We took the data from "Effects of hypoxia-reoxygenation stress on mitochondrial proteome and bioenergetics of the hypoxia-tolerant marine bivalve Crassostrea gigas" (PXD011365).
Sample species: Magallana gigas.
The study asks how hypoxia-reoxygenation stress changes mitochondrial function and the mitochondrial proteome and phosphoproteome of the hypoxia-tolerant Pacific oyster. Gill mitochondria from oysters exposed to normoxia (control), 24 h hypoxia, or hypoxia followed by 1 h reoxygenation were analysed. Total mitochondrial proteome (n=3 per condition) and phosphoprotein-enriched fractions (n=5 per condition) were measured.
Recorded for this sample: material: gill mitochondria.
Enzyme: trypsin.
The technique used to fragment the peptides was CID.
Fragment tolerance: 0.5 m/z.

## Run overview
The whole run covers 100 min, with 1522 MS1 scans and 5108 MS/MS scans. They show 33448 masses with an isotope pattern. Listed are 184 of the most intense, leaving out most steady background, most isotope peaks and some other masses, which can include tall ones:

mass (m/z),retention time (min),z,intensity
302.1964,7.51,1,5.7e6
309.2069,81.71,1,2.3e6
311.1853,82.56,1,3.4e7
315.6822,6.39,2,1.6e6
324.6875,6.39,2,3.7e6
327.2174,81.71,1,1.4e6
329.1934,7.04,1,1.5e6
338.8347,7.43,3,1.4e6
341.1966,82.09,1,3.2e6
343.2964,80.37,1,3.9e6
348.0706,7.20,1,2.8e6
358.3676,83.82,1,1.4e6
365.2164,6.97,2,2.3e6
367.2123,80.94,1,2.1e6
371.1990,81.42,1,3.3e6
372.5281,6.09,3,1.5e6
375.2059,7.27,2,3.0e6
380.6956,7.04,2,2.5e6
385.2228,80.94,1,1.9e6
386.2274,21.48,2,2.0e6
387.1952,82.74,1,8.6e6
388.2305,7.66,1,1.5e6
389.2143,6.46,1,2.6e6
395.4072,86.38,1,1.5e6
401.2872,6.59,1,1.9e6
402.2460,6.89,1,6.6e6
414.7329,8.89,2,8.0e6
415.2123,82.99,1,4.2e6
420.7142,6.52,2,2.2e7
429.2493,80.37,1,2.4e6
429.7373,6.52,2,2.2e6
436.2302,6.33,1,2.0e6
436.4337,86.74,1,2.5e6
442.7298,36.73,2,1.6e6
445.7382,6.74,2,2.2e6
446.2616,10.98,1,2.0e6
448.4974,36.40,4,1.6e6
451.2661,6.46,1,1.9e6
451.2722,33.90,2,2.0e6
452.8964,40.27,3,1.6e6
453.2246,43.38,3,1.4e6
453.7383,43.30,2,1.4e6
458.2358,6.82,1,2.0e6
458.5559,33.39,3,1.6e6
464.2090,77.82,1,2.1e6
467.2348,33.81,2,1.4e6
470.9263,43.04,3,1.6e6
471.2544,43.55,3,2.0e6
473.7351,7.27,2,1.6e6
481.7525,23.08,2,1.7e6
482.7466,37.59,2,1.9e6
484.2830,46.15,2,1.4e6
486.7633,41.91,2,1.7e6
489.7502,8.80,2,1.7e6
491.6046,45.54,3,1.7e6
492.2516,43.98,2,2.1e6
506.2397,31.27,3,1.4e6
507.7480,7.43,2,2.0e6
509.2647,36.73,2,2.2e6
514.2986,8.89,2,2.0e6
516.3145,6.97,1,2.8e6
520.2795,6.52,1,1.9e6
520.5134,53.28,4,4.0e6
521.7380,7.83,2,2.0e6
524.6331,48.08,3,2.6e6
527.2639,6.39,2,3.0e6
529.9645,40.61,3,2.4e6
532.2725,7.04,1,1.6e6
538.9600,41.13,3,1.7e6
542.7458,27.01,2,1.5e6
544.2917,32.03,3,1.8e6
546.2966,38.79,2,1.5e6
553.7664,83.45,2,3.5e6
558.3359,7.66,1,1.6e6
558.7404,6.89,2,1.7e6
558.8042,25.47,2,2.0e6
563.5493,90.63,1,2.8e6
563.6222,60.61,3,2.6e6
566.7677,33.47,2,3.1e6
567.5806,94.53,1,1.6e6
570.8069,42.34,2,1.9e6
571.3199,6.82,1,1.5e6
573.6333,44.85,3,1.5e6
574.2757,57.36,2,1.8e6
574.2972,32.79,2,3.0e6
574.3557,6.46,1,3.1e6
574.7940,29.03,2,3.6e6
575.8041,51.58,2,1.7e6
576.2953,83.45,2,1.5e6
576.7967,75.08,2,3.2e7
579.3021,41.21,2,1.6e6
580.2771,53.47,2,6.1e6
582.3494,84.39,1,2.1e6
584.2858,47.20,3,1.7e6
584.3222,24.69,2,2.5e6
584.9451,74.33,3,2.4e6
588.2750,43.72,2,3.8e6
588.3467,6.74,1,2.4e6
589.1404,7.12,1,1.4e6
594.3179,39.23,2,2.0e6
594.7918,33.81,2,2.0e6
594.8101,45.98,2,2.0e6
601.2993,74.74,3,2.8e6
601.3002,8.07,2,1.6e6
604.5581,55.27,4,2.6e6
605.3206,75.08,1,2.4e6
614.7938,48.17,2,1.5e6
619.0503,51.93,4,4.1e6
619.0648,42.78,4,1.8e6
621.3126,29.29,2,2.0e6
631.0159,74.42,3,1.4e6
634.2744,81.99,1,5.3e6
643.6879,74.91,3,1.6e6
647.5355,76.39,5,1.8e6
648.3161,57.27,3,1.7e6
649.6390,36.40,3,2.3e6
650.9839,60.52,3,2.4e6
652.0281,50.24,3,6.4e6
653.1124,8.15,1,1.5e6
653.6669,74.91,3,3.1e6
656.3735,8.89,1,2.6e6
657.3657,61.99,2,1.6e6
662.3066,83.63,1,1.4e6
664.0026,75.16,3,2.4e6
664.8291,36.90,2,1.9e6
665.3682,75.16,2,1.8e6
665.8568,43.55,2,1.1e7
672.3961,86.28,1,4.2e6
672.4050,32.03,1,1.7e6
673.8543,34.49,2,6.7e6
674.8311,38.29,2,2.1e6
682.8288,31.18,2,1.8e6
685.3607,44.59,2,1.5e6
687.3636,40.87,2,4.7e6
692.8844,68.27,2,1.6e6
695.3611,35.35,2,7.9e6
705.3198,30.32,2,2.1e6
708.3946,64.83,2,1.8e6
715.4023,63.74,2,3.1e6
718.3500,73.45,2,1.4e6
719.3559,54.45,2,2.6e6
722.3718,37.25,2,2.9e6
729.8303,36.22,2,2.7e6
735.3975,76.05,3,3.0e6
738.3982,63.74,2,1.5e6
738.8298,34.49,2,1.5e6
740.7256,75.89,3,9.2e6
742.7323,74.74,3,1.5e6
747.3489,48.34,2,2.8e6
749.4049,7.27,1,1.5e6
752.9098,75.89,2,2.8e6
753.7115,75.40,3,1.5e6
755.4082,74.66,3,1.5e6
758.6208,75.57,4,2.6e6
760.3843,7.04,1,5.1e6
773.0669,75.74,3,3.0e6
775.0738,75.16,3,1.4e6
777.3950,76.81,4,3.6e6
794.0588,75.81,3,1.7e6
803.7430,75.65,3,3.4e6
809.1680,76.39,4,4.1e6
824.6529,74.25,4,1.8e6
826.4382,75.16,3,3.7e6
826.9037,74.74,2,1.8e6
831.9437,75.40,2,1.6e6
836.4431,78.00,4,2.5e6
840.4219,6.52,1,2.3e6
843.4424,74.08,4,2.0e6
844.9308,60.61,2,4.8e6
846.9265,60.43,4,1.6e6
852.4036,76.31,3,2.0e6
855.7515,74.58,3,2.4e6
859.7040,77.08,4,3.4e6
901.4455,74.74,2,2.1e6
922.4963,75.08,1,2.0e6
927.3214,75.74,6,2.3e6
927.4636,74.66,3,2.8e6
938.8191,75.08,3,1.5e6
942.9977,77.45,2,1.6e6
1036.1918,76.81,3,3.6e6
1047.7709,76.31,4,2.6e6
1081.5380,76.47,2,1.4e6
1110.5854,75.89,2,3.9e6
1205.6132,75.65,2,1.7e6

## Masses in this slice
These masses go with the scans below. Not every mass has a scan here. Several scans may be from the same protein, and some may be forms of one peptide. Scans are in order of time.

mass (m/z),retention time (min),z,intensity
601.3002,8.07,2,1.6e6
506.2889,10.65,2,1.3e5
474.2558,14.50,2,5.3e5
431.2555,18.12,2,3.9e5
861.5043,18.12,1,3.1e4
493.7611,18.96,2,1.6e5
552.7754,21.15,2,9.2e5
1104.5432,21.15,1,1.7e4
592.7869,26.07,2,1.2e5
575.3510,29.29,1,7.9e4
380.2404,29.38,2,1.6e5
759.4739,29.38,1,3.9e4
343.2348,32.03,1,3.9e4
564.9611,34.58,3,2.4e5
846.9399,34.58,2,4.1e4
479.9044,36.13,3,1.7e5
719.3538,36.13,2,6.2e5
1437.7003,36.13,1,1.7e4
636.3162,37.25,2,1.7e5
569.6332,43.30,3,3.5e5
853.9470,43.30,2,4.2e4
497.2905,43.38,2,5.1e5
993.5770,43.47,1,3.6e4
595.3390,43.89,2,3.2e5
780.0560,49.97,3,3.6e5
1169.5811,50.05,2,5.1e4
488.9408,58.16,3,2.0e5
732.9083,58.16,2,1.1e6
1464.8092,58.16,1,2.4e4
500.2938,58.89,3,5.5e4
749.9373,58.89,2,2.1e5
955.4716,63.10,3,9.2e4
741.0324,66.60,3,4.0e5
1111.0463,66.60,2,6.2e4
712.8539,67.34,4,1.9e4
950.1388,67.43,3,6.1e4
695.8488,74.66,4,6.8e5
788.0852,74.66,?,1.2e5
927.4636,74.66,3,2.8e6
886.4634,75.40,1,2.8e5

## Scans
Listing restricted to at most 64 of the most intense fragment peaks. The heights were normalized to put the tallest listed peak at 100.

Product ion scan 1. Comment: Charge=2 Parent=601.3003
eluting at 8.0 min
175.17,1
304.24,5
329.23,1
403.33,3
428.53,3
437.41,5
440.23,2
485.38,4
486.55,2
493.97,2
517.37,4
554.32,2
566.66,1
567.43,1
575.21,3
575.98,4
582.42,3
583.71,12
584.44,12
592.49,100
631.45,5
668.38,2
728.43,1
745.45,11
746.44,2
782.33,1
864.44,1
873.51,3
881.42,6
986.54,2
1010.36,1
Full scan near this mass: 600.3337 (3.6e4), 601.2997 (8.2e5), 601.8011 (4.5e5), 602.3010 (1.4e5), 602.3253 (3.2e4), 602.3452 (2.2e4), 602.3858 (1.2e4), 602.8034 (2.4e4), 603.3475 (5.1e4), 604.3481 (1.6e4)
Sequences that fit:
1) QSLQNNNVER	almost certain, 99%
From: Protocadherin Fat 4 (CGI_10011029, K1QB61, Magallana gigas)
Peak annotations: 175.17 y1 +R, 304.24 y2 +E, 403.33 y3 +V, 517.37 y4 +N, 631.45 y5 +N, 745.45 y6 +N, 873.51 y7 +Q, 437.41 y7 2+, 986.54 y8 +L, 493.97 y8 2+, 329.23 b3 +QSL, 554.32 b5-NH3, 668.38 b6-NH3, 881.42 b8-NH3, 592.49 parent-H2O 2+, 746.44 y6 13C

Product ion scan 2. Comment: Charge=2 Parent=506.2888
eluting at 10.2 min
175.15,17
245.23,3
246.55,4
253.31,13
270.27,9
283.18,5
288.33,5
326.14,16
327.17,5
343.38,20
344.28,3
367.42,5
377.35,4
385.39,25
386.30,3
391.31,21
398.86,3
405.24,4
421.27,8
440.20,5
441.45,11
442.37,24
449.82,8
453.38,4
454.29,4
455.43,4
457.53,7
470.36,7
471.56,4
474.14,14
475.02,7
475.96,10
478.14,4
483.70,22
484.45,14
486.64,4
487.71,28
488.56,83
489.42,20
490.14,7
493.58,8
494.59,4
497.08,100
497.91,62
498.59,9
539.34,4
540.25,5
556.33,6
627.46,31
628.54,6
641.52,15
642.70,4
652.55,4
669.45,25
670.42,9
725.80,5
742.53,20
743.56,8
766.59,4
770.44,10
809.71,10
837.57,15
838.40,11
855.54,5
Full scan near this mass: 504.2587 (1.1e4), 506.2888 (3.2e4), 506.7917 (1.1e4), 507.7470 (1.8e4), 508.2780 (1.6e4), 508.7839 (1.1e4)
Sequences that fit:
1) LRDNGIPAR	almost certain, 99%
From: Protocadherin Fat 4 (CGI_10011029, K1QB61, Magallana gigas)
Peak annotations: 175.15 y1 +R, 343.38 y3 +PA, 627.46 y6 +NGI, 742.53 y7 +D, 449.82 y8 2+ +R, 270.27 b2 +LR, 385.39 b3 +D, 556.33 b5 +NG, 669.45 b6 +I, 766.59 b7 +P, 837.57 b8 +A, 253.31 b2-NH3, 367.42 b3-H2O, 539.34 b5-NH3, 641.52 a6, 497.08 parent-H2O 2+, 386.30 b3 13C, 628.54 y6 13C, 670.42 b6 13C, 743.56 y7 13C, 838.40 b8 13C

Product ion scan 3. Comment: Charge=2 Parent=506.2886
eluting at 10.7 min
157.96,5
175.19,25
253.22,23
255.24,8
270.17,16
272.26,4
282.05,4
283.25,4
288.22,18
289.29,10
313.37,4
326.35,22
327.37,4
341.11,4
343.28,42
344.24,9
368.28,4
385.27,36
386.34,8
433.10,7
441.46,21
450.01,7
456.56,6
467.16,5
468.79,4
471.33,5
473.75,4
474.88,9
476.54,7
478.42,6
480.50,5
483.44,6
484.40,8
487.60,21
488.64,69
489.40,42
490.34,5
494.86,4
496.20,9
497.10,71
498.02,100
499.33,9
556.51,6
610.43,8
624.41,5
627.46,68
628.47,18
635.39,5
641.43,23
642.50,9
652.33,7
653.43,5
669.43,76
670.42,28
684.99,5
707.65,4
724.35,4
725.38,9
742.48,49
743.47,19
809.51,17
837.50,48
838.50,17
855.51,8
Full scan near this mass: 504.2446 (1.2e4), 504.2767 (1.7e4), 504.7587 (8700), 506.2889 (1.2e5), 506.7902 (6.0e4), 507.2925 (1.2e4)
Same precursor as scan 2 and at about the same time. Shared peaks include scan 2's b2, b3, b6, b8, y1, y3, y6 and y7.
Sequences that fit:
1) LRDNGIPAR	almost certain, 99%
From: Protocadherin Fat 4 (CGI_10011029, K1QB61, Magallana gigas)
Peak annotations: 175.19 y1 +R, 343.28 y3 +PA, 627.46 y6 +NGI, 742.48 y7 +D, 270.17 b2 +LR, 385.27 b3 +D, 499.33 b4 +N, 669.43 b6 +GI, 837.50 b8 +PA, 610.43 y6-NH3, 724.35 y7-H2O, 725.38 y7-NH3, 253.22 b2-NH3, 368.28 b3-NH3, 652.33 b6-NH3, 471.33 a4, 641.43 a6, 809.51 a8, 497.10 parent-H2O 2+, 386.34 b3 13C, 628.47 y6 13C, 670.42 b6 13C, 743.47 y7 13C, 838.50 b8 13C

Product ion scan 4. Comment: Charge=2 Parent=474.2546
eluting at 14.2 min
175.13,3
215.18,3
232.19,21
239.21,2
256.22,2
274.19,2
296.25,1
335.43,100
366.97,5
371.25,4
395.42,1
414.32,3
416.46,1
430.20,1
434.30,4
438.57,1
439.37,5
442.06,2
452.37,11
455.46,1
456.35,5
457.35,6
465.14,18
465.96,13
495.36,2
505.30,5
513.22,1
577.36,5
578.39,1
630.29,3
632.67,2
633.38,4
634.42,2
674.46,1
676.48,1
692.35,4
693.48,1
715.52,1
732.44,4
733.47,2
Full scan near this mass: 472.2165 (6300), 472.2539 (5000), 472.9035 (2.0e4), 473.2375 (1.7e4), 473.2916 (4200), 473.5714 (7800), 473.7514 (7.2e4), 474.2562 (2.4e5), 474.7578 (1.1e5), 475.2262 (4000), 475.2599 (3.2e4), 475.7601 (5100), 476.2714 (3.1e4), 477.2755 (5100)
Sequences that fit:
1) LTVQASDGR isolated at M+1	highly likely, 90%
From: Protocadherin Fat 4 (CGI_10011029, K1QB61, Magallana gigas)
Peak annotations: 175.13 y1 +R, 232.19 y2 +G, 434.30 y4 +SD, 505.30 y5 +A, 633.38 y6 +Q, 732.44 y7 +V, 366.97 y7 2+, 414.32 a4, 465.14 parent-H2O 2+, 634.42 y6 13C, 733.47 y7 13C

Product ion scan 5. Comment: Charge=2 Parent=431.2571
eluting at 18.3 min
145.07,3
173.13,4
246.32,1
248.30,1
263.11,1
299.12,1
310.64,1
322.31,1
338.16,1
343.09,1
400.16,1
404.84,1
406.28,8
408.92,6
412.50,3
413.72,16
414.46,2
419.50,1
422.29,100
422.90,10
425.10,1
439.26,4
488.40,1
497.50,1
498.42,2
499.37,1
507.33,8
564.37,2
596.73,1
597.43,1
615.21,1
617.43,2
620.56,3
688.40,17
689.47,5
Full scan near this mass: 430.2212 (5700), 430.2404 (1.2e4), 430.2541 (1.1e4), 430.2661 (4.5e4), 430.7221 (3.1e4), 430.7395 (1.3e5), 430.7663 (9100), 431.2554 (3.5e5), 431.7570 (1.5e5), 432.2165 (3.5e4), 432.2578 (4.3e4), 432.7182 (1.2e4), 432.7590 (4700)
Sequences that fit:
1) QLLTGTTK	almost certain, 98%
From: Protocadherin Fat 4 (CGI_10011029, K1QB61, Magallana gigas)
Peak annotations: 406.28 y4, 507.33 y5 +T, 620.56 y6 +L, 439.26 b4-NH3, 422.29 parent-H2O 2+

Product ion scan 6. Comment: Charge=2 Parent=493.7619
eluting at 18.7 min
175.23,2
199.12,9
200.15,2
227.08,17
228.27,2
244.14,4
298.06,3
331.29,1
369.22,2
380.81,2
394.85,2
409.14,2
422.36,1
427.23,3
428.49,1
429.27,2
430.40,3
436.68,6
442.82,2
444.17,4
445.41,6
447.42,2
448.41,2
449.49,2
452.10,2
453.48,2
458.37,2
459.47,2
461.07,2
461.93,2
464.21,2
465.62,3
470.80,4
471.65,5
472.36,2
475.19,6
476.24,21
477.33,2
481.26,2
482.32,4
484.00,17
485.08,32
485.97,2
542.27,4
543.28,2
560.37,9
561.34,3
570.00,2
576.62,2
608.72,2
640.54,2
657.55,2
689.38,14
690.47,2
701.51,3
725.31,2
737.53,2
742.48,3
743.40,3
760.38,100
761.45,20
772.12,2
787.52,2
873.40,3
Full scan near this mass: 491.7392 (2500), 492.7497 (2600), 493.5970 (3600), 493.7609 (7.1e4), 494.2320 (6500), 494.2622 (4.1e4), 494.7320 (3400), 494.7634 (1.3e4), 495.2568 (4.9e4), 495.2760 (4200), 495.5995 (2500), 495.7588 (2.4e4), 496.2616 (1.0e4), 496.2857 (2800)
Sequences that fit:
1) LLAEDGGSPK	almost certain, 99%
From: Protocadherin Fat 4 (CGI_10011029, K1QB61, Magallana gigas)
Peak annotations: 244.14 y2 +PK, 560.37 y6, 689.38 y7 +E, 760.38 y8 +A, 873.40 y9 +L, 725.31 b8-H2O, 199.12 a2, 227.08 b2 or y2-NH3, 485.08 parent-H2O 2+, 561.34 y6 13C, 690.47 y7 13C, 761.45 y8 13C

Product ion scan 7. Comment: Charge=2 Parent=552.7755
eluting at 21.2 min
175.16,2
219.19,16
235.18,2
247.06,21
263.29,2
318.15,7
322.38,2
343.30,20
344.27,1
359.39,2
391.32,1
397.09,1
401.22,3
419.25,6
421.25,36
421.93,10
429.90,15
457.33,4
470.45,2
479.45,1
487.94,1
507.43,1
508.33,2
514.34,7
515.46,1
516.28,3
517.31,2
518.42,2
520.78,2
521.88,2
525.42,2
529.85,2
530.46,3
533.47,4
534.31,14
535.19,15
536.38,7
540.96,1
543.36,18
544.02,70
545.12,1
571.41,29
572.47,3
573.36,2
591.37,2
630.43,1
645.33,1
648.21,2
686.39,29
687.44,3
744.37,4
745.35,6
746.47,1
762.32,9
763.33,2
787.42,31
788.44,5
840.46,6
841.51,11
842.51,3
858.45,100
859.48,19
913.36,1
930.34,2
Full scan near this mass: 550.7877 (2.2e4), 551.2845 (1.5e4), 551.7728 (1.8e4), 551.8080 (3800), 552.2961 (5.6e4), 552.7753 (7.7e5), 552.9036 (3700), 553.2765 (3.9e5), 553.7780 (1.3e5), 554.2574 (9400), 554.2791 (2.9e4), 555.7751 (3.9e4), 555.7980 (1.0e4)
Sequences that fit:
1) FVATDGGNPAR	almost certain, 99%
From: a variant or close relative of Protocadherin Fat 4 (CGI_10011029, K1QB61, Magallana gigas)
Peak annotations: 175.16 y1 +R, 343.30 y3 +PA, 457.33 y4 +N, 514.34 y5 +G, 571.41 y6 +G, 686.39 y7 +D, 787.42 y8 +T, 858.45 y9 +A, 429.90 y9 2+, 247.06 b2 +FV, 318.15 b3 +A, 419.25 b4 +T, 534.31 b5 +D, 591.37 b6 +G, 762.32 b8 +GN, 859.48 b9 +P, 930.34 b10 +A, 840.46 y9-H2O, 401.22 b4-H2O, 516.28 b5-H2O, 744.37 b8-H2O, 745.35 b8-NH3, 219.19 a2, 841.51 b9-H2O or y9-NH3, 544.02 parent-H2O 2+, 515.46 y5 13C, 572.47 y6 13C, 687.44 y7 13C, 746.47 b8-NH3 13C, 763.33 b8 13C, 788.44 y8 13C

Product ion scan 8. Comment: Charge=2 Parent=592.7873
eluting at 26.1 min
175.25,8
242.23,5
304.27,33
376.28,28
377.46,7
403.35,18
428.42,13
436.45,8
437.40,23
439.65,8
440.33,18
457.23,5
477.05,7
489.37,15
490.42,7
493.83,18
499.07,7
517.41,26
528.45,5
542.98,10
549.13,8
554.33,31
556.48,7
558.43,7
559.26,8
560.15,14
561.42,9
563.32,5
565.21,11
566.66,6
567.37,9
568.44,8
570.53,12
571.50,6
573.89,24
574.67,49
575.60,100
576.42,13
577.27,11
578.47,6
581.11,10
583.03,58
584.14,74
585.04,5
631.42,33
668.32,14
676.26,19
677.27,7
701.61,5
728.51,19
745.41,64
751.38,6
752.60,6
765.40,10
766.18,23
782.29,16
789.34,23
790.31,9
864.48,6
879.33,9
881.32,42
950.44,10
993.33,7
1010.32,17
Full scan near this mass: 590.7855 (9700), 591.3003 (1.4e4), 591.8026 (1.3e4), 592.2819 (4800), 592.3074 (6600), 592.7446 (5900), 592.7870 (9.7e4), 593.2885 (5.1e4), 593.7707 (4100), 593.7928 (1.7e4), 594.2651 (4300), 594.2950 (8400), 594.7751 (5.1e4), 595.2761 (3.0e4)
Compared with scan 1, the neutral mass is about 17.03 Da lighter. Shared peaks include that scan's y1, y2, y3, y4, y5, y6, y7 2+ and y8 2+.
Sequences that fit:
1) (pyro)-QSLQNNNVER	almost certain, 99%
From: Protocadherin Fat 4 (CGI_10011029, K1QB61, Magallana gigas)
Peak annotations: 175.25 y1 +R, 304.27 y2 +E, 403.35 y3 +V, 517.41 y4 +N, 631.42 y5 +N, 745.41 y6 +N, 437.40 y7 2+ +Q, 493.83 y8 2+ +L, 440.33 b4, 554.33 b5 +N, 668.32 b6 +N, 782.29 b7 +N, 881.32 b8 +V, 765.40 b7-NH3, 864.48 b8-NH3, 584.14 parent-H2O 2+

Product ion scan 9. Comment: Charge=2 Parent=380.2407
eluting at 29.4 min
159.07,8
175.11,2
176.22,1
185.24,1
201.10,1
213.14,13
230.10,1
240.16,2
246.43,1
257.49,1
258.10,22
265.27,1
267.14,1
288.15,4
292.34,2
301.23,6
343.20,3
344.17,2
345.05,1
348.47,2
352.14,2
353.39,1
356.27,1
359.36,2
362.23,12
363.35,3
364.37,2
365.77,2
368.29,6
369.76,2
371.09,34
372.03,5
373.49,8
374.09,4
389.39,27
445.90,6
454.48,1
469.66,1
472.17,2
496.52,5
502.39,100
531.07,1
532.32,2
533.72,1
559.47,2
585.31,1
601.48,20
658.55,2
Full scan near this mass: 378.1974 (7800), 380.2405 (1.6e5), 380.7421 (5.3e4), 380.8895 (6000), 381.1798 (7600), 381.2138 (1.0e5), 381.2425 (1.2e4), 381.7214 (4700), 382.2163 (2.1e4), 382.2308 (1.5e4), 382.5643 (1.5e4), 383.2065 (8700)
Sequences that fit:
1) TGVITIR	almost certain, 99%
From: a variant or close relative of Protocadherin Fat 4 (CGI_10011029, K1QB61, Magallana gigas)
Peak annotations: 288.15 y2 +IR, 389.39 y3 +T, 502.39 y4 +I, 601.48 y5 +V, 301.23 y5 2+, 159.07 b2 +TG, 258.10 b3 +V, 240.16 b3-H2O, 343.20 a4

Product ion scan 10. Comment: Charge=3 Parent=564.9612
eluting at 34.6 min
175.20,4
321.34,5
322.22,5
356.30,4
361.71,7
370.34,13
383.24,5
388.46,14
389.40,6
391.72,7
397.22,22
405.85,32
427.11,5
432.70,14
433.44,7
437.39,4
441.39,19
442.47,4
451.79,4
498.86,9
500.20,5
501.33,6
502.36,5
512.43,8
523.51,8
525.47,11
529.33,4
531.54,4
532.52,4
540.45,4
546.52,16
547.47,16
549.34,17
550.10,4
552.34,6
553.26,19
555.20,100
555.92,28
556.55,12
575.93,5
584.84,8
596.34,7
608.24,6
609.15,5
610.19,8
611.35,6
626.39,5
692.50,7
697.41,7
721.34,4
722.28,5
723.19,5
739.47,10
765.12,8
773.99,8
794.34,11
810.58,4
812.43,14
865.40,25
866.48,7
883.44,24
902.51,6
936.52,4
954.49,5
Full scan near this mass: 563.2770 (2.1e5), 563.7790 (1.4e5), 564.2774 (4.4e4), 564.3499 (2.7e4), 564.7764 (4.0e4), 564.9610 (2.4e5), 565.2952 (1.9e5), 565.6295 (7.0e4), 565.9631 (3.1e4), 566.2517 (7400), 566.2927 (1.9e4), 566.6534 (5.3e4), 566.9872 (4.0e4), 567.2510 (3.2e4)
Sequences that fit:
1) VRNAANLAADTANTYK	almost certain, 99%
From: Protocadherin Fat 4 (CGI_10011029, K1QB61, Magallana gigas)
Peak annotations: 525.47 y4, 596.34 y5 +A, 697.41 y6 +T, 812.43 y7 +D, 883.44 y8 +A, 954.49 y9 +A, 370.34 b3 +VRN, 512.43 b5 +AA, 626.39 b6 +N, 739.47 b7 +L, 810.58 b8 +A, 405.85 b8 2+, 498.86 b10 2+ +AD, 549.34 b11 2+ +T, 584.84 b12 2+ +A, 692.50 b14 2+ +NT, 773.99 b15 2+ +Y, 794.34 y7-H2O, 765.12 b15-H2O 2+, 432.70 b9-H2O 2+ or b9-NH3 2+, 441.39 b4 or b9 2+

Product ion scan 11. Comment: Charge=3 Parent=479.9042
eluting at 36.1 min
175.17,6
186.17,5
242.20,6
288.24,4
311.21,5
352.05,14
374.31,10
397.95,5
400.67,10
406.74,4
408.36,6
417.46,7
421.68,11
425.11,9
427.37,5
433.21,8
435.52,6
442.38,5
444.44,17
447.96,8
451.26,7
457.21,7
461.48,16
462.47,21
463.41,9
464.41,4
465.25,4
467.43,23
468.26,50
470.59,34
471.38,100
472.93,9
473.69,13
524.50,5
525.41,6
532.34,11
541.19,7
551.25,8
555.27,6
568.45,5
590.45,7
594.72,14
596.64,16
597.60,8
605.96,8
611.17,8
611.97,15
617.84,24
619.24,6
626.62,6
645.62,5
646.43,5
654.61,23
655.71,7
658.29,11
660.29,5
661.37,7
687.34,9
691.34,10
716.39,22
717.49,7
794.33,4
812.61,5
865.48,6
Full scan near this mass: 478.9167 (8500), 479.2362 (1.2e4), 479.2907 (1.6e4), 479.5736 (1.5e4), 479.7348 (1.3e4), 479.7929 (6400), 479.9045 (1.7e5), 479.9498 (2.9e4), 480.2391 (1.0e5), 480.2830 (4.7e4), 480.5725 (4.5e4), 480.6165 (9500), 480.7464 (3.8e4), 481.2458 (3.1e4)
Sequences that fit:
1) NAANLAADTANTYK	highly likely, 90%
From: Protocadherin Fat 4 (CGI_10011029, K1QB61, Magallana gigas)
Peak annotations: 406.74 y7 2+, 442.38 y8 2+ +A, 186.17 b2 +NA, 555.27 b6, 421.68 b9 2+ +ADT, 617.84 y12-H2O 2+

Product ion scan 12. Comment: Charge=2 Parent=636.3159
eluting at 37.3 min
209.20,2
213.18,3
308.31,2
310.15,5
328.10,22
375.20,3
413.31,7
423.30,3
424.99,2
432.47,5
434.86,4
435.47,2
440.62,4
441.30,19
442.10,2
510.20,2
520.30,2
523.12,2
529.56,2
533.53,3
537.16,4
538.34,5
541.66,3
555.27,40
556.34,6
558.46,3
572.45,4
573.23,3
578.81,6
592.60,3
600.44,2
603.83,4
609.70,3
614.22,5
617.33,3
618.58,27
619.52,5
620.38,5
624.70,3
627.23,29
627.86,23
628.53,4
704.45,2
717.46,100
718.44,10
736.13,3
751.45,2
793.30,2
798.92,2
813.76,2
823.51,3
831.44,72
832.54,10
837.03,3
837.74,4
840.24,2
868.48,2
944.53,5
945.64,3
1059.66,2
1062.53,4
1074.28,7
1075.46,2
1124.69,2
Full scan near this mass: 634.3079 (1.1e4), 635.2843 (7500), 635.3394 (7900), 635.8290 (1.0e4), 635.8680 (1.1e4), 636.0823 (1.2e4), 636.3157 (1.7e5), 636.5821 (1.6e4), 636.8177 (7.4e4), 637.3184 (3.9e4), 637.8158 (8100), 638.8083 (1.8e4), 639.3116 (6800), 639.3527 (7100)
Sequences that fit:
1) DPDLNPSTGSLR	almost certain, 99%
From: a variant or close relative of Protocadherin Fat 4 (CGI_10011029, K1QB61, Magallana gigas)
Peak annotations: 375.20 y3 +SLR, 717.46 y7, 831.44 y8 +N, 944.53 y9 +L, 1059.66 y10 +D, 578.81 y11 2+ +P, 213.18 b2 +DP, 328.10 b3 +D, 441.30 b4 +L, 555.27 b5 +N, 310.15 b3-H2O, 423.30 b4-H2O, 538.34 b5-NH3, 413.31 a4, 627.23 parent-H2O 2+, 442.10 b4 13C, 556.34 b5 13C, 718.44 y7 13C, 832.54 y8 13C, 945.64 y9 13C

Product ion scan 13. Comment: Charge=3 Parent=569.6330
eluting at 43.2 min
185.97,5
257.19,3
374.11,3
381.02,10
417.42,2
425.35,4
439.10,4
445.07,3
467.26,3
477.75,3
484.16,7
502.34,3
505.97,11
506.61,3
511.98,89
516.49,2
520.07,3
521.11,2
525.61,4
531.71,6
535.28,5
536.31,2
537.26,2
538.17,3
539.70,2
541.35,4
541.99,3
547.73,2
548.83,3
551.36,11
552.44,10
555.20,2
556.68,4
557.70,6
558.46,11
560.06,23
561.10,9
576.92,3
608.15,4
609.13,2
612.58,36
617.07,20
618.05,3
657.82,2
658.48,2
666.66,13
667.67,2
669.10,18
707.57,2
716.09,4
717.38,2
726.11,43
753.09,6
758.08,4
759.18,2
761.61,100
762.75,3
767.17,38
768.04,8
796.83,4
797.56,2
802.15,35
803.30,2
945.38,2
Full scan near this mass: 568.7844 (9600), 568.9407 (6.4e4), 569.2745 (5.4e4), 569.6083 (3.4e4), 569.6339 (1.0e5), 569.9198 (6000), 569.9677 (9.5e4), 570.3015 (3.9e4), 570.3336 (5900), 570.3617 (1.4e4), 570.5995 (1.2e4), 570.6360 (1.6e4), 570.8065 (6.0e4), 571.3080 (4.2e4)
Compared with scan 11, this peptide measures about 269.19 Da heavier. Recurring here: that scan's b6. Moved by the same mass, divided by the ion's charge: that scan's y7 2+ to 541.35 (y9 2+ here), y8 2+ to 576.92 (y10 2+ here).
Sequences that fit:
1) NAANLAADTANTYKLR	almost certain, 99%
From: Protocadherin Fat 4 (CGI_10011029, K1QB61, Magallana gigas)
Peak annotations: 541.35 y9 2+, 576.92 y10 2+ +A, 612.58 y11 2+ +A, 669.10 y12 2+ +L, 726.11 y13 2+ +N, 761.61 y14 2+ +A, 257.19 b3 +NAA, 555.20 b6 +NLA, 767.17 b15 2+, 467.26 b5-NH3

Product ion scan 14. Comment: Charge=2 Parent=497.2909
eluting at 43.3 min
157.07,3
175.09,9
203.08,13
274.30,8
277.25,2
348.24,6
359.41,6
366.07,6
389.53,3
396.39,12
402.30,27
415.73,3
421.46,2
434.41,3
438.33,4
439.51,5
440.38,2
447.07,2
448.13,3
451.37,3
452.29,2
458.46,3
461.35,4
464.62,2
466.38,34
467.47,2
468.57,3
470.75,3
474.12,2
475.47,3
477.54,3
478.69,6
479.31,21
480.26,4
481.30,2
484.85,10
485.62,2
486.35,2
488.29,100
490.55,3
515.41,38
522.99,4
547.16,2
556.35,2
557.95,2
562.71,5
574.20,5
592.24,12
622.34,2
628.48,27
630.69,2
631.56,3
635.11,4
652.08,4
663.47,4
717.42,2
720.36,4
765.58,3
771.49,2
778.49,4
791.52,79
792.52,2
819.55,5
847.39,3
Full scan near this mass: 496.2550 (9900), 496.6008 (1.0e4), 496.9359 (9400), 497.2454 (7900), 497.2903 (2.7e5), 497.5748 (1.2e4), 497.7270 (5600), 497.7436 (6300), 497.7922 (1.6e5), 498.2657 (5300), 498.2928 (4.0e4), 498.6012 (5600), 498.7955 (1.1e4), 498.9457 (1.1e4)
Sequences that fit:
1) TTYLIQVR	almost certain, 99%
From: Protocadherin Fat 4 (CGI_10011029, K1QB61, Magallana gigas)
Peak annotations: 274.30 y2 +VR, 402.30 y3 +Q, 515.41 y4 +I, 628.48 y5 +L, 791.52 y6 +Y, 396.39 y6 2+, 203.08 b2 +TT, 366.07 b3 +Y, 479.31 b4 +L, 592.24 b5 +I, 720.36 b6 +Q, 819.55 b7 +V, 157.07 y1-H2O, 348.24 b3-H2O, 461.35 b4-H2O, 175.09 y1 or a2, 488.29 parent-H2O 2+, 480.26 b4 13C, 792.52 y6 13C

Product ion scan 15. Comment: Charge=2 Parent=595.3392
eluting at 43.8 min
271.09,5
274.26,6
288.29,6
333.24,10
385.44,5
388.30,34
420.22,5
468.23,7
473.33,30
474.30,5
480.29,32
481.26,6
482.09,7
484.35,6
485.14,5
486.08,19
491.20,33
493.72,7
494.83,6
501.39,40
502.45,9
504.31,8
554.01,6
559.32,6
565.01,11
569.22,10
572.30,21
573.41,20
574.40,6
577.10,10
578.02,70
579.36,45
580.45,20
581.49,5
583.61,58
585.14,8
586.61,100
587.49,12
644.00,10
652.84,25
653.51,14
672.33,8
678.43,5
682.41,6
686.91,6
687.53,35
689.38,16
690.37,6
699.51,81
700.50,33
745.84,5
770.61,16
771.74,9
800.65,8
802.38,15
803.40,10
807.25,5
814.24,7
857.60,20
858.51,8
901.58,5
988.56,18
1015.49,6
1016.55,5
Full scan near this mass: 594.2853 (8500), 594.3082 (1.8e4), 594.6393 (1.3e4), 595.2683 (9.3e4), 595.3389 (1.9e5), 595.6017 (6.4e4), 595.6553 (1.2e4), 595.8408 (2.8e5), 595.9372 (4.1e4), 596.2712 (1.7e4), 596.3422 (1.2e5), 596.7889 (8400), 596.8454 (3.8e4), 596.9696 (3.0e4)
Sequences that fit:
1) FGQSAVVINVR	almost certain, 99%
From: Protocadherin Fat 4 (CGI_10011029, K1QB61, Magallana gigas)
Peak annotations: 274.26 y2 +VR, 388.30 y3 +N, 501.39 y4 +I, 699.51 y6 +VV, 770.61 y7 +A, 857.60 y8 +S, 333.24 b3 +FGQ, 420.22 b4 +S, 491.20 b5 +A, 689.38 b7 +VV, 802.38 b8 +I, 1015.49 b10 +NV, 682.41 y6-NH3, 473.33 b5-H2O, 572.30 b6-H2O, 672.33 b7-NH3, 586.61 parent-H2O 2+, 502.45 y4 13C, 690.37 b7 13C, 700.50 y6 13C, 771.74 y7 13C, 803.40 b8 13C, 858.51 y8 13C

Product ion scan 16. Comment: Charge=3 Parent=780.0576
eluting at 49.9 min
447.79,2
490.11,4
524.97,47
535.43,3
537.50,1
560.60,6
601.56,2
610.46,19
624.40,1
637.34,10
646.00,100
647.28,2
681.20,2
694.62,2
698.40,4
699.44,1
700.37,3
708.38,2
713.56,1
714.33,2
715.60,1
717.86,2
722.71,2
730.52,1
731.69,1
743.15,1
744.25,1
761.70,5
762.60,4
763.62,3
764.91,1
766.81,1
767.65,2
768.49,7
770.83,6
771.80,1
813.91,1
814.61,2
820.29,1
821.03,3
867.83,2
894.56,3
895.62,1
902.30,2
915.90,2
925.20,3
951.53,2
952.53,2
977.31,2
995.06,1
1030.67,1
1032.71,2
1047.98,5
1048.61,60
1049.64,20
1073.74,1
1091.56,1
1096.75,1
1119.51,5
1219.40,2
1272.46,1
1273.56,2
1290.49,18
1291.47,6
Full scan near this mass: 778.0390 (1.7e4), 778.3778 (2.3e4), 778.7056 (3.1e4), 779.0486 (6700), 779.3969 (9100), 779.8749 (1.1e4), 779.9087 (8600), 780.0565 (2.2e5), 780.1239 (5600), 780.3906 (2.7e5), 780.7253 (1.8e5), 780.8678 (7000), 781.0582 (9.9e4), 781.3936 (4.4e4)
Sequences that fit:
1) TPYGAPINYNQAPGPVYTTSAR	almost certain, 99%
From: Protocadherin Fat 4 (CGI_10011029, K1QB61, Magallana gigas)
Peak annotations: 535.43 y5, 698.40 y6 +Y, 894.56 y8 +PV, 951.53 y9 +G, 1048.61 y10 +P, 524.97 y10 2+, 1119.51 y11 +A, 560.60 y11 2+, 925.20 y17 2+, 490.11 b5, 700.37 b7 +PI, 977.31 b9 +NY, 1219.40 b11 +NQ, 610.46 b11 2+, 1290.49 b12 +A, 646.00 b12 2+, 821.03 b16 2+, 1273.56 b12-NH3, 699.44 y6 13C, 895.62 y8 13C, 952.53 y9 13C, 1049.64 y10 13C, 1291.47 b12 13C

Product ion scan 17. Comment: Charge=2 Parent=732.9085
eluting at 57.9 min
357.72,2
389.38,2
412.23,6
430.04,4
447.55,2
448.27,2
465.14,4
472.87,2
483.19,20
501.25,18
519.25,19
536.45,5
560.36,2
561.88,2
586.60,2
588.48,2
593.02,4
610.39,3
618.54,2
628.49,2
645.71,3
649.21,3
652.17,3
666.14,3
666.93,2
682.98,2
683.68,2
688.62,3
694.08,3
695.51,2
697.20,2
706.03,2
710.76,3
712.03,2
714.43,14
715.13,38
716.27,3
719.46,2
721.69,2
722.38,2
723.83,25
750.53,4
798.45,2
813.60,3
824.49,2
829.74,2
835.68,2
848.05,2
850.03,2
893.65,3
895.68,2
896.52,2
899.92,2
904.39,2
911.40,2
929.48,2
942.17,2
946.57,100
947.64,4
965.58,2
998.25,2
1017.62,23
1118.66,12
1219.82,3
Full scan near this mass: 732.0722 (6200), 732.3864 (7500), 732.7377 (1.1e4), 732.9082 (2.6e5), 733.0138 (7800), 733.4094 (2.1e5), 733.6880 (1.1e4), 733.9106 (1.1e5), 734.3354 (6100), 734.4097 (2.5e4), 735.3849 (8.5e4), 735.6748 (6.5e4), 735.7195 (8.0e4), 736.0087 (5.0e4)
Sequences that fit:
1) SSATTAPVTIFITR	almost certain, 99%
From: Protocadherin Fat 4 (CGI_10011029, K1QB61, Magallana gigas)
Peak annotations: 536.45 y4, 750.53 y6 +TI, 946.57 y8 +PV, 1017.62 y9 +A, 1118.66 y10 +T, 1219.82 y11 +T, 610.39 y11 2+, 519.25 b6, 501.25 b6-H2O, 723.83 parent-H2O 2+, 947.64 y8 13C

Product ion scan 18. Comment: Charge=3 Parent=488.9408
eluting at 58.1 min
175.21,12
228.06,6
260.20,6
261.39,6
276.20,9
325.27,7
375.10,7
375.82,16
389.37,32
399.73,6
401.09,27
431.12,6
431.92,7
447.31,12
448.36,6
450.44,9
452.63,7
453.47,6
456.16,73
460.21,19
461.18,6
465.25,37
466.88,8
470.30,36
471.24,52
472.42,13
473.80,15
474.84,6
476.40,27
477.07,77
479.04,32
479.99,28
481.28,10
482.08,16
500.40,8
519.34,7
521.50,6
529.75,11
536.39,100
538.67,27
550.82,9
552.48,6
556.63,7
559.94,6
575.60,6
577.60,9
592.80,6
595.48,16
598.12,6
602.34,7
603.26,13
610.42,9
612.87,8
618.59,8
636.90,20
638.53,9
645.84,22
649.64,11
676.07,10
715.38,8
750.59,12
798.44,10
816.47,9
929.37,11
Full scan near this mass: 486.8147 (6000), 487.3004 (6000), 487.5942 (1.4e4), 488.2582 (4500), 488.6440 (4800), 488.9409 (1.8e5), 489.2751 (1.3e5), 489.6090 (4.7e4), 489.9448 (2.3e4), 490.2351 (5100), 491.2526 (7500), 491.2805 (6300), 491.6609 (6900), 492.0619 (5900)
The same neutral mass as scan 17, at another charge and at about the same time. Shared peaks include that scan's b6, y4, y6 and y11 2+.
Sequences that fit:
1) SSATTAPVTIFITR	almost certain, 99%
From: Protocadherin Fat 4 (CGI_10011029, K1QB61, Magallana gigas)
Peak annotations: 276.20 y2 +TR, 389.37 y3 +I, 536.39 y4 +F, 649.64 y5 +I, 325.27 y5 2+, 750.59 y6 +T, 375.82 y6 2+, 473.80 y8 2+ +PV, 559.94 y10 2+ +TA, 610.42 y11 2+ +T, 519.34 b6, 715.38 b8 +PV, 816.47 b9 +T, 465.25 b10 2+ +I, 595.48 b12 2+ +FI, 500.40 y9-H2O 2+, 175.21 y1 or b2, 645.84 y12 2+ or b13 2+

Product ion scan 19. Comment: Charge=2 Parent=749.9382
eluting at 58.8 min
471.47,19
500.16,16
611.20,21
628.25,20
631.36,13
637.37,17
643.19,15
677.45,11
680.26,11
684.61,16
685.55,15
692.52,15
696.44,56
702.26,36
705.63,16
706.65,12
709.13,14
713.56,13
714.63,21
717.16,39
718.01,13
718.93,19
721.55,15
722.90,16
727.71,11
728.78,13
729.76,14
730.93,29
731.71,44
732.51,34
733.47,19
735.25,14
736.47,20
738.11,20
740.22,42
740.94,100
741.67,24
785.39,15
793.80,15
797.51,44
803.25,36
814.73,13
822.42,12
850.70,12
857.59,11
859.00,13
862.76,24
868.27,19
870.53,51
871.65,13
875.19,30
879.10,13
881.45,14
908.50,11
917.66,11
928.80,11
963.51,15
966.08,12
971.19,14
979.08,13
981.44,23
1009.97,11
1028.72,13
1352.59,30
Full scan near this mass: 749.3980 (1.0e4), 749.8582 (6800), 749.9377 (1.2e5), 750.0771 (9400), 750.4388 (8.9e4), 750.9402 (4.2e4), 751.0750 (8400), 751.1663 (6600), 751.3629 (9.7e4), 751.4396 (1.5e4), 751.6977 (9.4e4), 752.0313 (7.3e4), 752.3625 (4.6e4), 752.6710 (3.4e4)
Sequences that fit:
1) GFITVIATPQPNIK	almost certain, 99%
From: Protocadherin Fat 4 (CGI_10011029, K1QB61, Magallana gigas)
Peak annotations: 696.44 y6, 797.51 y7 +T, 868.27 y8 +A, 981.44 y9 +I, 721.55 y13 2+, 631.36 b6, 702.26 b7 +A, 803.25 b8 +T, 1352.59 b13, 500.16 b5-H2O, 785.39 b8-H2O, 740.94 parent-H2O 2+

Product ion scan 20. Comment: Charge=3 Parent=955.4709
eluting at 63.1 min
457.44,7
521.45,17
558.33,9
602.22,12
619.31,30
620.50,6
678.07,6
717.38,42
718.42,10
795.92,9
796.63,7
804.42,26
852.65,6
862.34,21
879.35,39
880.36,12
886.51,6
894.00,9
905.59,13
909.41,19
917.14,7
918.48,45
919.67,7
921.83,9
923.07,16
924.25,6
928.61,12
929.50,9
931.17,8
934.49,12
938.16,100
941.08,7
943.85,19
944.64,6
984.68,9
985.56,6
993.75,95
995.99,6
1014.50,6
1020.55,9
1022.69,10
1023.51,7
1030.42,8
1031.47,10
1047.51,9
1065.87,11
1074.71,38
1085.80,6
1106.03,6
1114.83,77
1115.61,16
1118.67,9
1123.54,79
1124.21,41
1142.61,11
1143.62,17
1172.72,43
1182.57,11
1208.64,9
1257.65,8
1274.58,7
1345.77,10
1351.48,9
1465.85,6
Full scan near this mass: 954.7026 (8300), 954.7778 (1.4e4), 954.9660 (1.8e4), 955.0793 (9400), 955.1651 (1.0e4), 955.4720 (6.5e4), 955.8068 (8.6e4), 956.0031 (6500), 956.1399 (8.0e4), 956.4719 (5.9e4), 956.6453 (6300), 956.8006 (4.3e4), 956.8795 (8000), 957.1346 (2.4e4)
Sequences that fit:
1) YLDNLPYPANIQESQSINSPVAQM(ox)R	almost certain, 99%
From: a variant or close relative of Protocadherin Fat 4 (CGI_10011029, K1QB61, Magallana gigas)
Peak annotations: 717.38 y6, 804.42 y7 +S, 918.48 y8 +N, 1031.47 y9 +I, 1118.67 y10 +S, 795.92 y14 2+, 852.65 y15 2+ +I, 909.41 y16 2+ +N, 993.75 y18 2+ +PA, 1351.48 y24 2+, 619.31 b5, 879.35 b7 +PY, 1047.51 b9 +PA, 1274.58 b11 +NI, 1074.71 b19 2+, 1172.72 b21 2+ +PV, 1345.77 b24 2+ +AQM(ox), 1014.50 y9-NH3, 984.68 y18-H2O 2+, 862.34 b7-NH3, 1143.62 b10-H2O, 1257.65 b11-NH3, 602.22 b5-NH3 or y5-H2O, 1123.54 y20 2+ or b20 2+, 620.50 b5 13C, 718.42 y6 13C, 880.36 b7 13C, 919.67 y8 13C

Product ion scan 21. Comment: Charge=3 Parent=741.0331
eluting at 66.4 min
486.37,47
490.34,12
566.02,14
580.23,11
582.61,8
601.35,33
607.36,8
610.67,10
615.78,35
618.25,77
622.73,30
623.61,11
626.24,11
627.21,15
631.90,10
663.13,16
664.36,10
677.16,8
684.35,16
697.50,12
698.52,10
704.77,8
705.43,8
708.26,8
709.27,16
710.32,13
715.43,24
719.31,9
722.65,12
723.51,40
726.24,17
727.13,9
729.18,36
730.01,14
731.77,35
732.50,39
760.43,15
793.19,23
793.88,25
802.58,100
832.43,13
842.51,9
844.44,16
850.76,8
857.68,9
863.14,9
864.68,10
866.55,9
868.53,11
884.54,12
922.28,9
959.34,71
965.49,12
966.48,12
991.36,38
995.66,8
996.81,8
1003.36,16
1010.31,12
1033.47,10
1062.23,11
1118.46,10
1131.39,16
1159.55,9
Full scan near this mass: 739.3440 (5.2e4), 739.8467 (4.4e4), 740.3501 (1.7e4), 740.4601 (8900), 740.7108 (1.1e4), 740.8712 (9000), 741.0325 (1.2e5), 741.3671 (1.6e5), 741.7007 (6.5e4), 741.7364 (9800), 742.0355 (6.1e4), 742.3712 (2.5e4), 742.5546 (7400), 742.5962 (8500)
Sequences that fit:
1) FTQLQPYIASIDENDPVDR	almost certain, 99%
From: Protocadherin Fat 4 (CGI_10011029, K1QB61, Magallana gigas)
Peak annotations: 486.37 y4, 601.35 y5 +D, 844.44 y7 +EN, 959.34 y8 +D, 1159.55 y10 +SI, 580.23 y10 2+, 615.78 y11 2+ +A, 802.58 y14 2+ +PYI, 866.55 y15 2+ +Q, 490.34 b4, 618.25 b5 +Q, 631.90 b11 2+, 868.53 b15 2+, 715.43 y6 or b6

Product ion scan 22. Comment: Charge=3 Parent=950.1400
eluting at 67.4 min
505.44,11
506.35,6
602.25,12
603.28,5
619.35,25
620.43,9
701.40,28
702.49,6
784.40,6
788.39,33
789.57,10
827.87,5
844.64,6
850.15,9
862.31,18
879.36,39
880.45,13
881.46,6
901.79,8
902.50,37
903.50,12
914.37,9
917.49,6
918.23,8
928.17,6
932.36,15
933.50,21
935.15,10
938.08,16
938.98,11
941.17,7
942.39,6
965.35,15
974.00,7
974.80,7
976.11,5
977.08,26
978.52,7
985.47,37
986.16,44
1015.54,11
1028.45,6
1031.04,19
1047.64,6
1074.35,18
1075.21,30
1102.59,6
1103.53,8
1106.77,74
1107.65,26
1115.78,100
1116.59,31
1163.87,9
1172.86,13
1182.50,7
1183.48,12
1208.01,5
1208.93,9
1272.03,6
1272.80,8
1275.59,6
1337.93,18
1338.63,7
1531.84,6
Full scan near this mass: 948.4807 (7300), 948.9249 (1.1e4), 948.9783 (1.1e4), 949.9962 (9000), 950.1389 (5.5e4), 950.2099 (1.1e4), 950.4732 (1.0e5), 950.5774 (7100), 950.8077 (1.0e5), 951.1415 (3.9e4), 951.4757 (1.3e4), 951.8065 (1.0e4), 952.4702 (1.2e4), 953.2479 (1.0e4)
Against scan 20, the neutral mass is about 15.99 Da lighter. The peaks in common include that scan's b5, b7, b9, b19 2+ and b21 2+. Shifted by that mass, divided by the ion's charge: scan 20's b24 2+ to 1337.93, y6 to 701.40, y7 to 788.39, y8 to 902.50, y9 to 1015.54.
Sequences that fit:
1) YLDNLPYPANIQESQSINSPVAQMR	almost certain, 99%
From: a variant or close relative of Protocadherin Fat 4 (CGI_10011029, K1QB61, Magallana gigas)
Peak annotations: 701.40 y6, 788.39 y7 +S, 902.50 y8 +N, 1015.54 y9 +I, 1102.59 y10 +S, 844.64 y15 2+, 985.47 y18 2+ +PAN, 1115.78 y20 2+ +PY, 619.35 b5, 879.36 b7 +PY, 1047.64 b9 +PA, 1531.84 b13, 917.49 b16 2+ +SQS, 974.00 b17 2+ +I, 1031.04 b18 2+ +N, 1074.35 b19 2+ +S, 1172.86 b21 2+ +PV, 1337.93 b24 2+ +AQM, 928.17 y17-H2O 2+, 1106.77 y20-H2O 2+, 602.25 b5-NH3, 1163.87 b21-H2O 2+ or y21-NH3 2+, 603.28 b5-NH3 13C, 620.43 b5 13C, 702.49 y6 13C, 789.57 y7 13C, 880.45 b7 13C, 903.50 y8 13C

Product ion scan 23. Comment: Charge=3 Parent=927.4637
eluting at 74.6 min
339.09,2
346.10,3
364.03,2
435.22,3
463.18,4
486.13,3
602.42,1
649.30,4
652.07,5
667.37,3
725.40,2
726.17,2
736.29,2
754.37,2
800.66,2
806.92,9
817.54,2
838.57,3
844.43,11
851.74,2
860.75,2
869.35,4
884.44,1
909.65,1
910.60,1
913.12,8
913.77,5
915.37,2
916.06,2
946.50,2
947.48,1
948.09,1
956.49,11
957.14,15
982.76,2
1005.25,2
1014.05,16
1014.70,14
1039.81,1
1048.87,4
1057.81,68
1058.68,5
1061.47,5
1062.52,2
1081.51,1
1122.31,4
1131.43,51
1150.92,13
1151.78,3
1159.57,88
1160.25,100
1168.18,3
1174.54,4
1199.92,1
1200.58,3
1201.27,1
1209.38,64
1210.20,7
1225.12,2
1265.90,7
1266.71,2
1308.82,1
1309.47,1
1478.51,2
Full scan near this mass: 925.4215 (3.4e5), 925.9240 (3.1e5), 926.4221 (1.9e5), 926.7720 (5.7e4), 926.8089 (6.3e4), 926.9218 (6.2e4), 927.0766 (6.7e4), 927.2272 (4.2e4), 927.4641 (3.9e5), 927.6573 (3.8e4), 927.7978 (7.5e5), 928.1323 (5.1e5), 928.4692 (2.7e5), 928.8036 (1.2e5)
Sequences that fit:
1) YSIVGFSDSPDYFKIDENTGVISVK	almost certain, 99%
From: Protocadherin Fat 4 (CGI_10011029, K1QB61, Magallana gigas)
Peak annotations: 946.50 y9, 1061.47 y10 +D, 1174.54 y11 +I, 652.07 y12 2+ +K, 725.40 y13 2+ +F, 806.92 y14 2+ +Y, 913.12 y16 2+ +PD, 1014.05 y18 2+ +DS, 1057.81 y19 2+ +S, 1131.43 y20 2+ +F, 1159.57 y21 2+ +G, 1209.38 y22 2+ +V, 844.43 y23 3+ +I, 463.18 b4, 667.37 b6 +GF, 869.35 b8 +SD, 1168.18 b21 2+, 346.10 b3-H2O, 649.30 b6-H2O, 956.49 y17 2+ or b9, 1150.92 y21-NH3 2+ or y21-H2O 2+, 947.48 y9 13C, 1062.52 y10 13C

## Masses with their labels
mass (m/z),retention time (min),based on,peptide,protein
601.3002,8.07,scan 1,QSLQNNNVER,Protocadherin Fat 4 (K1QB61)
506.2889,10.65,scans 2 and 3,LRDNGIPAR,Protocadherin Fat 4 (K1QB61)
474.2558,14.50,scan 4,LTVQASDGR isolated at M+1,Protocadherin Fat 4 (K1QB61)
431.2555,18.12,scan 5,QLLTGTTK,Protocadherin Fat 4 (K1QB61)
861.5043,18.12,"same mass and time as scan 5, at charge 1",QLLTGTTK,Protocadherin Fat 4 (K1QB61)
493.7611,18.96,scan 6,LLAEDGGSPK,Protocadherin Fat 4 (K1QB61)
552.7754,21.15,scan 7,FVATDGGNPAR,a variant or close relative of Protocadherin Fat 4 (K1QB61)
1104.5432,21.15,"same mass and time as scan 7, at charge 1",FVATDGGNPAR,a variant or close relative of Protocadherin Fat 4 (K1QB61)
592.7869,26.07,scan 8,(pyro)-QSLQNNNVER,Protocadherin Fat 4 (K1QB61)
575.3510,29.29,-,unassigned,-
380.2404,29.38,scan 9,TGVITIR,a variant or close relative of Protocadherin Fat 4 (K1QB61)
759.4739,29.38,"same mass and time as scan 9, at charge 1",TGVITIR,a variant or close relative of Protocadherin Fat 4 (K1QB61)
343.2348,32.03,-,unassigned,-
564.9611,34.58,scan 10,VRNAANLAADTANTYK,Protocadherin Fat 4 (K1QB61)
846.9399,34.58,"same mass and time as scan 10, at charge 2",VRNAANLAADTANTYK,Protocadherin Fat 4 (K1QB61)
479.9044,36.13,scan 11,NAANLAADTANTYK,Protocadherin Fat 4 (K1QB61)
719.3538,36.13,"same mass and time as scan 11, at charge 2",NAANLAADTANTYK,Protocadherin Fat 4 (K1QB61)
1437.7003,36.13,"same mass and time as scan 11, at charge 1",NAANLAADTANTYK,Protocadherin Fat 4 (K1QB61)
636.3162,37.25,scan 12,DPDLNPSTGSLR,a variant or close relative of Protocadherin Fat 4 (K1QB61)
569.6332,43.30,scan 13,NAANLAADTANTYKLR,Protocadherin Fat 4 (K1QB61)
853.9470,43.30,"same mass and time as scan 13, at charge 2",NAANLAADTANTYKLR,Protocadherin Fat 4 (K1QB61)
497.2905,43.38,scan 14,TTYLIQVR,Protocadherin Fat 4 (K1QB61)
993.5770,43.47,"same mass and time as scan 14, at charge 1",TTYLIQVR,Protocadherin Fat 4 (K1QB61)
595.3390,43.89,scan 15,FGQSAVVINVR,Protocadherin Fat 4 (K1QB61)
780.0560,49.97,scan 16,TPYGAPINYNQAPGPVYTTSAR,Protocadherin Fat 4 (K1QB61)
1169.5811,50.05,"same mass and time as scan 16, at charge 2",TPYGAPINYNQAPGPVYTTSAR,Protocadherin Fat 4 (K1QB61)
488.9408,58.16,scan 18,SSATTAPVTIFITR,Protocadherin Fat 4 (K1QB61)
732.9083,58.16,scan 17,SSATTAPVTIFITR,Protocadherin Fat 4 (K1QB61)
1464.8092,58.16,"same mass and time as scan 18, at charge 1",SSATTAPVTIFITR,Protocadherin Fat 4 (K1QB61)
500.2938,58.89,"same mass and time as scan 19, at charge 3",GFITVIATPQPNIK,Protocadherin Fat 4 (K1QB61)
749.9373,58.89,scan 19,GFITVIATPQPNIK,Protocadherin Fat 4 (K1QB61)
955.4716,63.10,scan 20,YLDNLPYPANIQESQSINSPVAQM(ox)R,a variant or close relative of Protocadherin Fat 4 (K1QB61)
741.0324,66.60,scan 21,FTQLQPYIASIDENDPVDR,Protocadherin Fat 4 (K1QB61)
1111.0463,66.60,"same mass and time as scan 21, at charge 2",FTQLQPYIASIDENDPVDR,Protocadherin Fat 4 (K1QB61)
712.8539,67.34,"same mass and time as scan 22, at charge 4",YLDNLPYPANIQESQSINSPVAQMR,a variant or close relative of Protocadherin Fat 4 (K1QB61)
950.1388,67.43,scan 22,YLDNLPYPANIQESQSINSPVAQMR,a variant or close relative of Protocadherin Fat 4 (K1QB61)
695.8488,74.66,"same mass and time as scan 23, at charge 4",YSIVGFSDSPDYFKIDENTGVISVK,Protocadherin Fat 4 (K1QB61)
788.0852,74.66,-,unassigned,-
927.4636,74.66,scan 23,YSIVGFSDSPDYFKIDENTGVISVK,Protocadherin Fat 4 (K1QB61)
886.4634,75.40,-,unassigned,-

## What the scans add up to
- Scans 1, 2, 3, 4, 5, 6, 7, 8, 9, 10, 11, 12, 13, 14, 15, 16, 17, 18, 19, 20, 21, 22 and 23: 19 peptides of Protocadherin Fat 4 (CGI_10011029, K1QB61, Magallana gigas) or of its close relatives.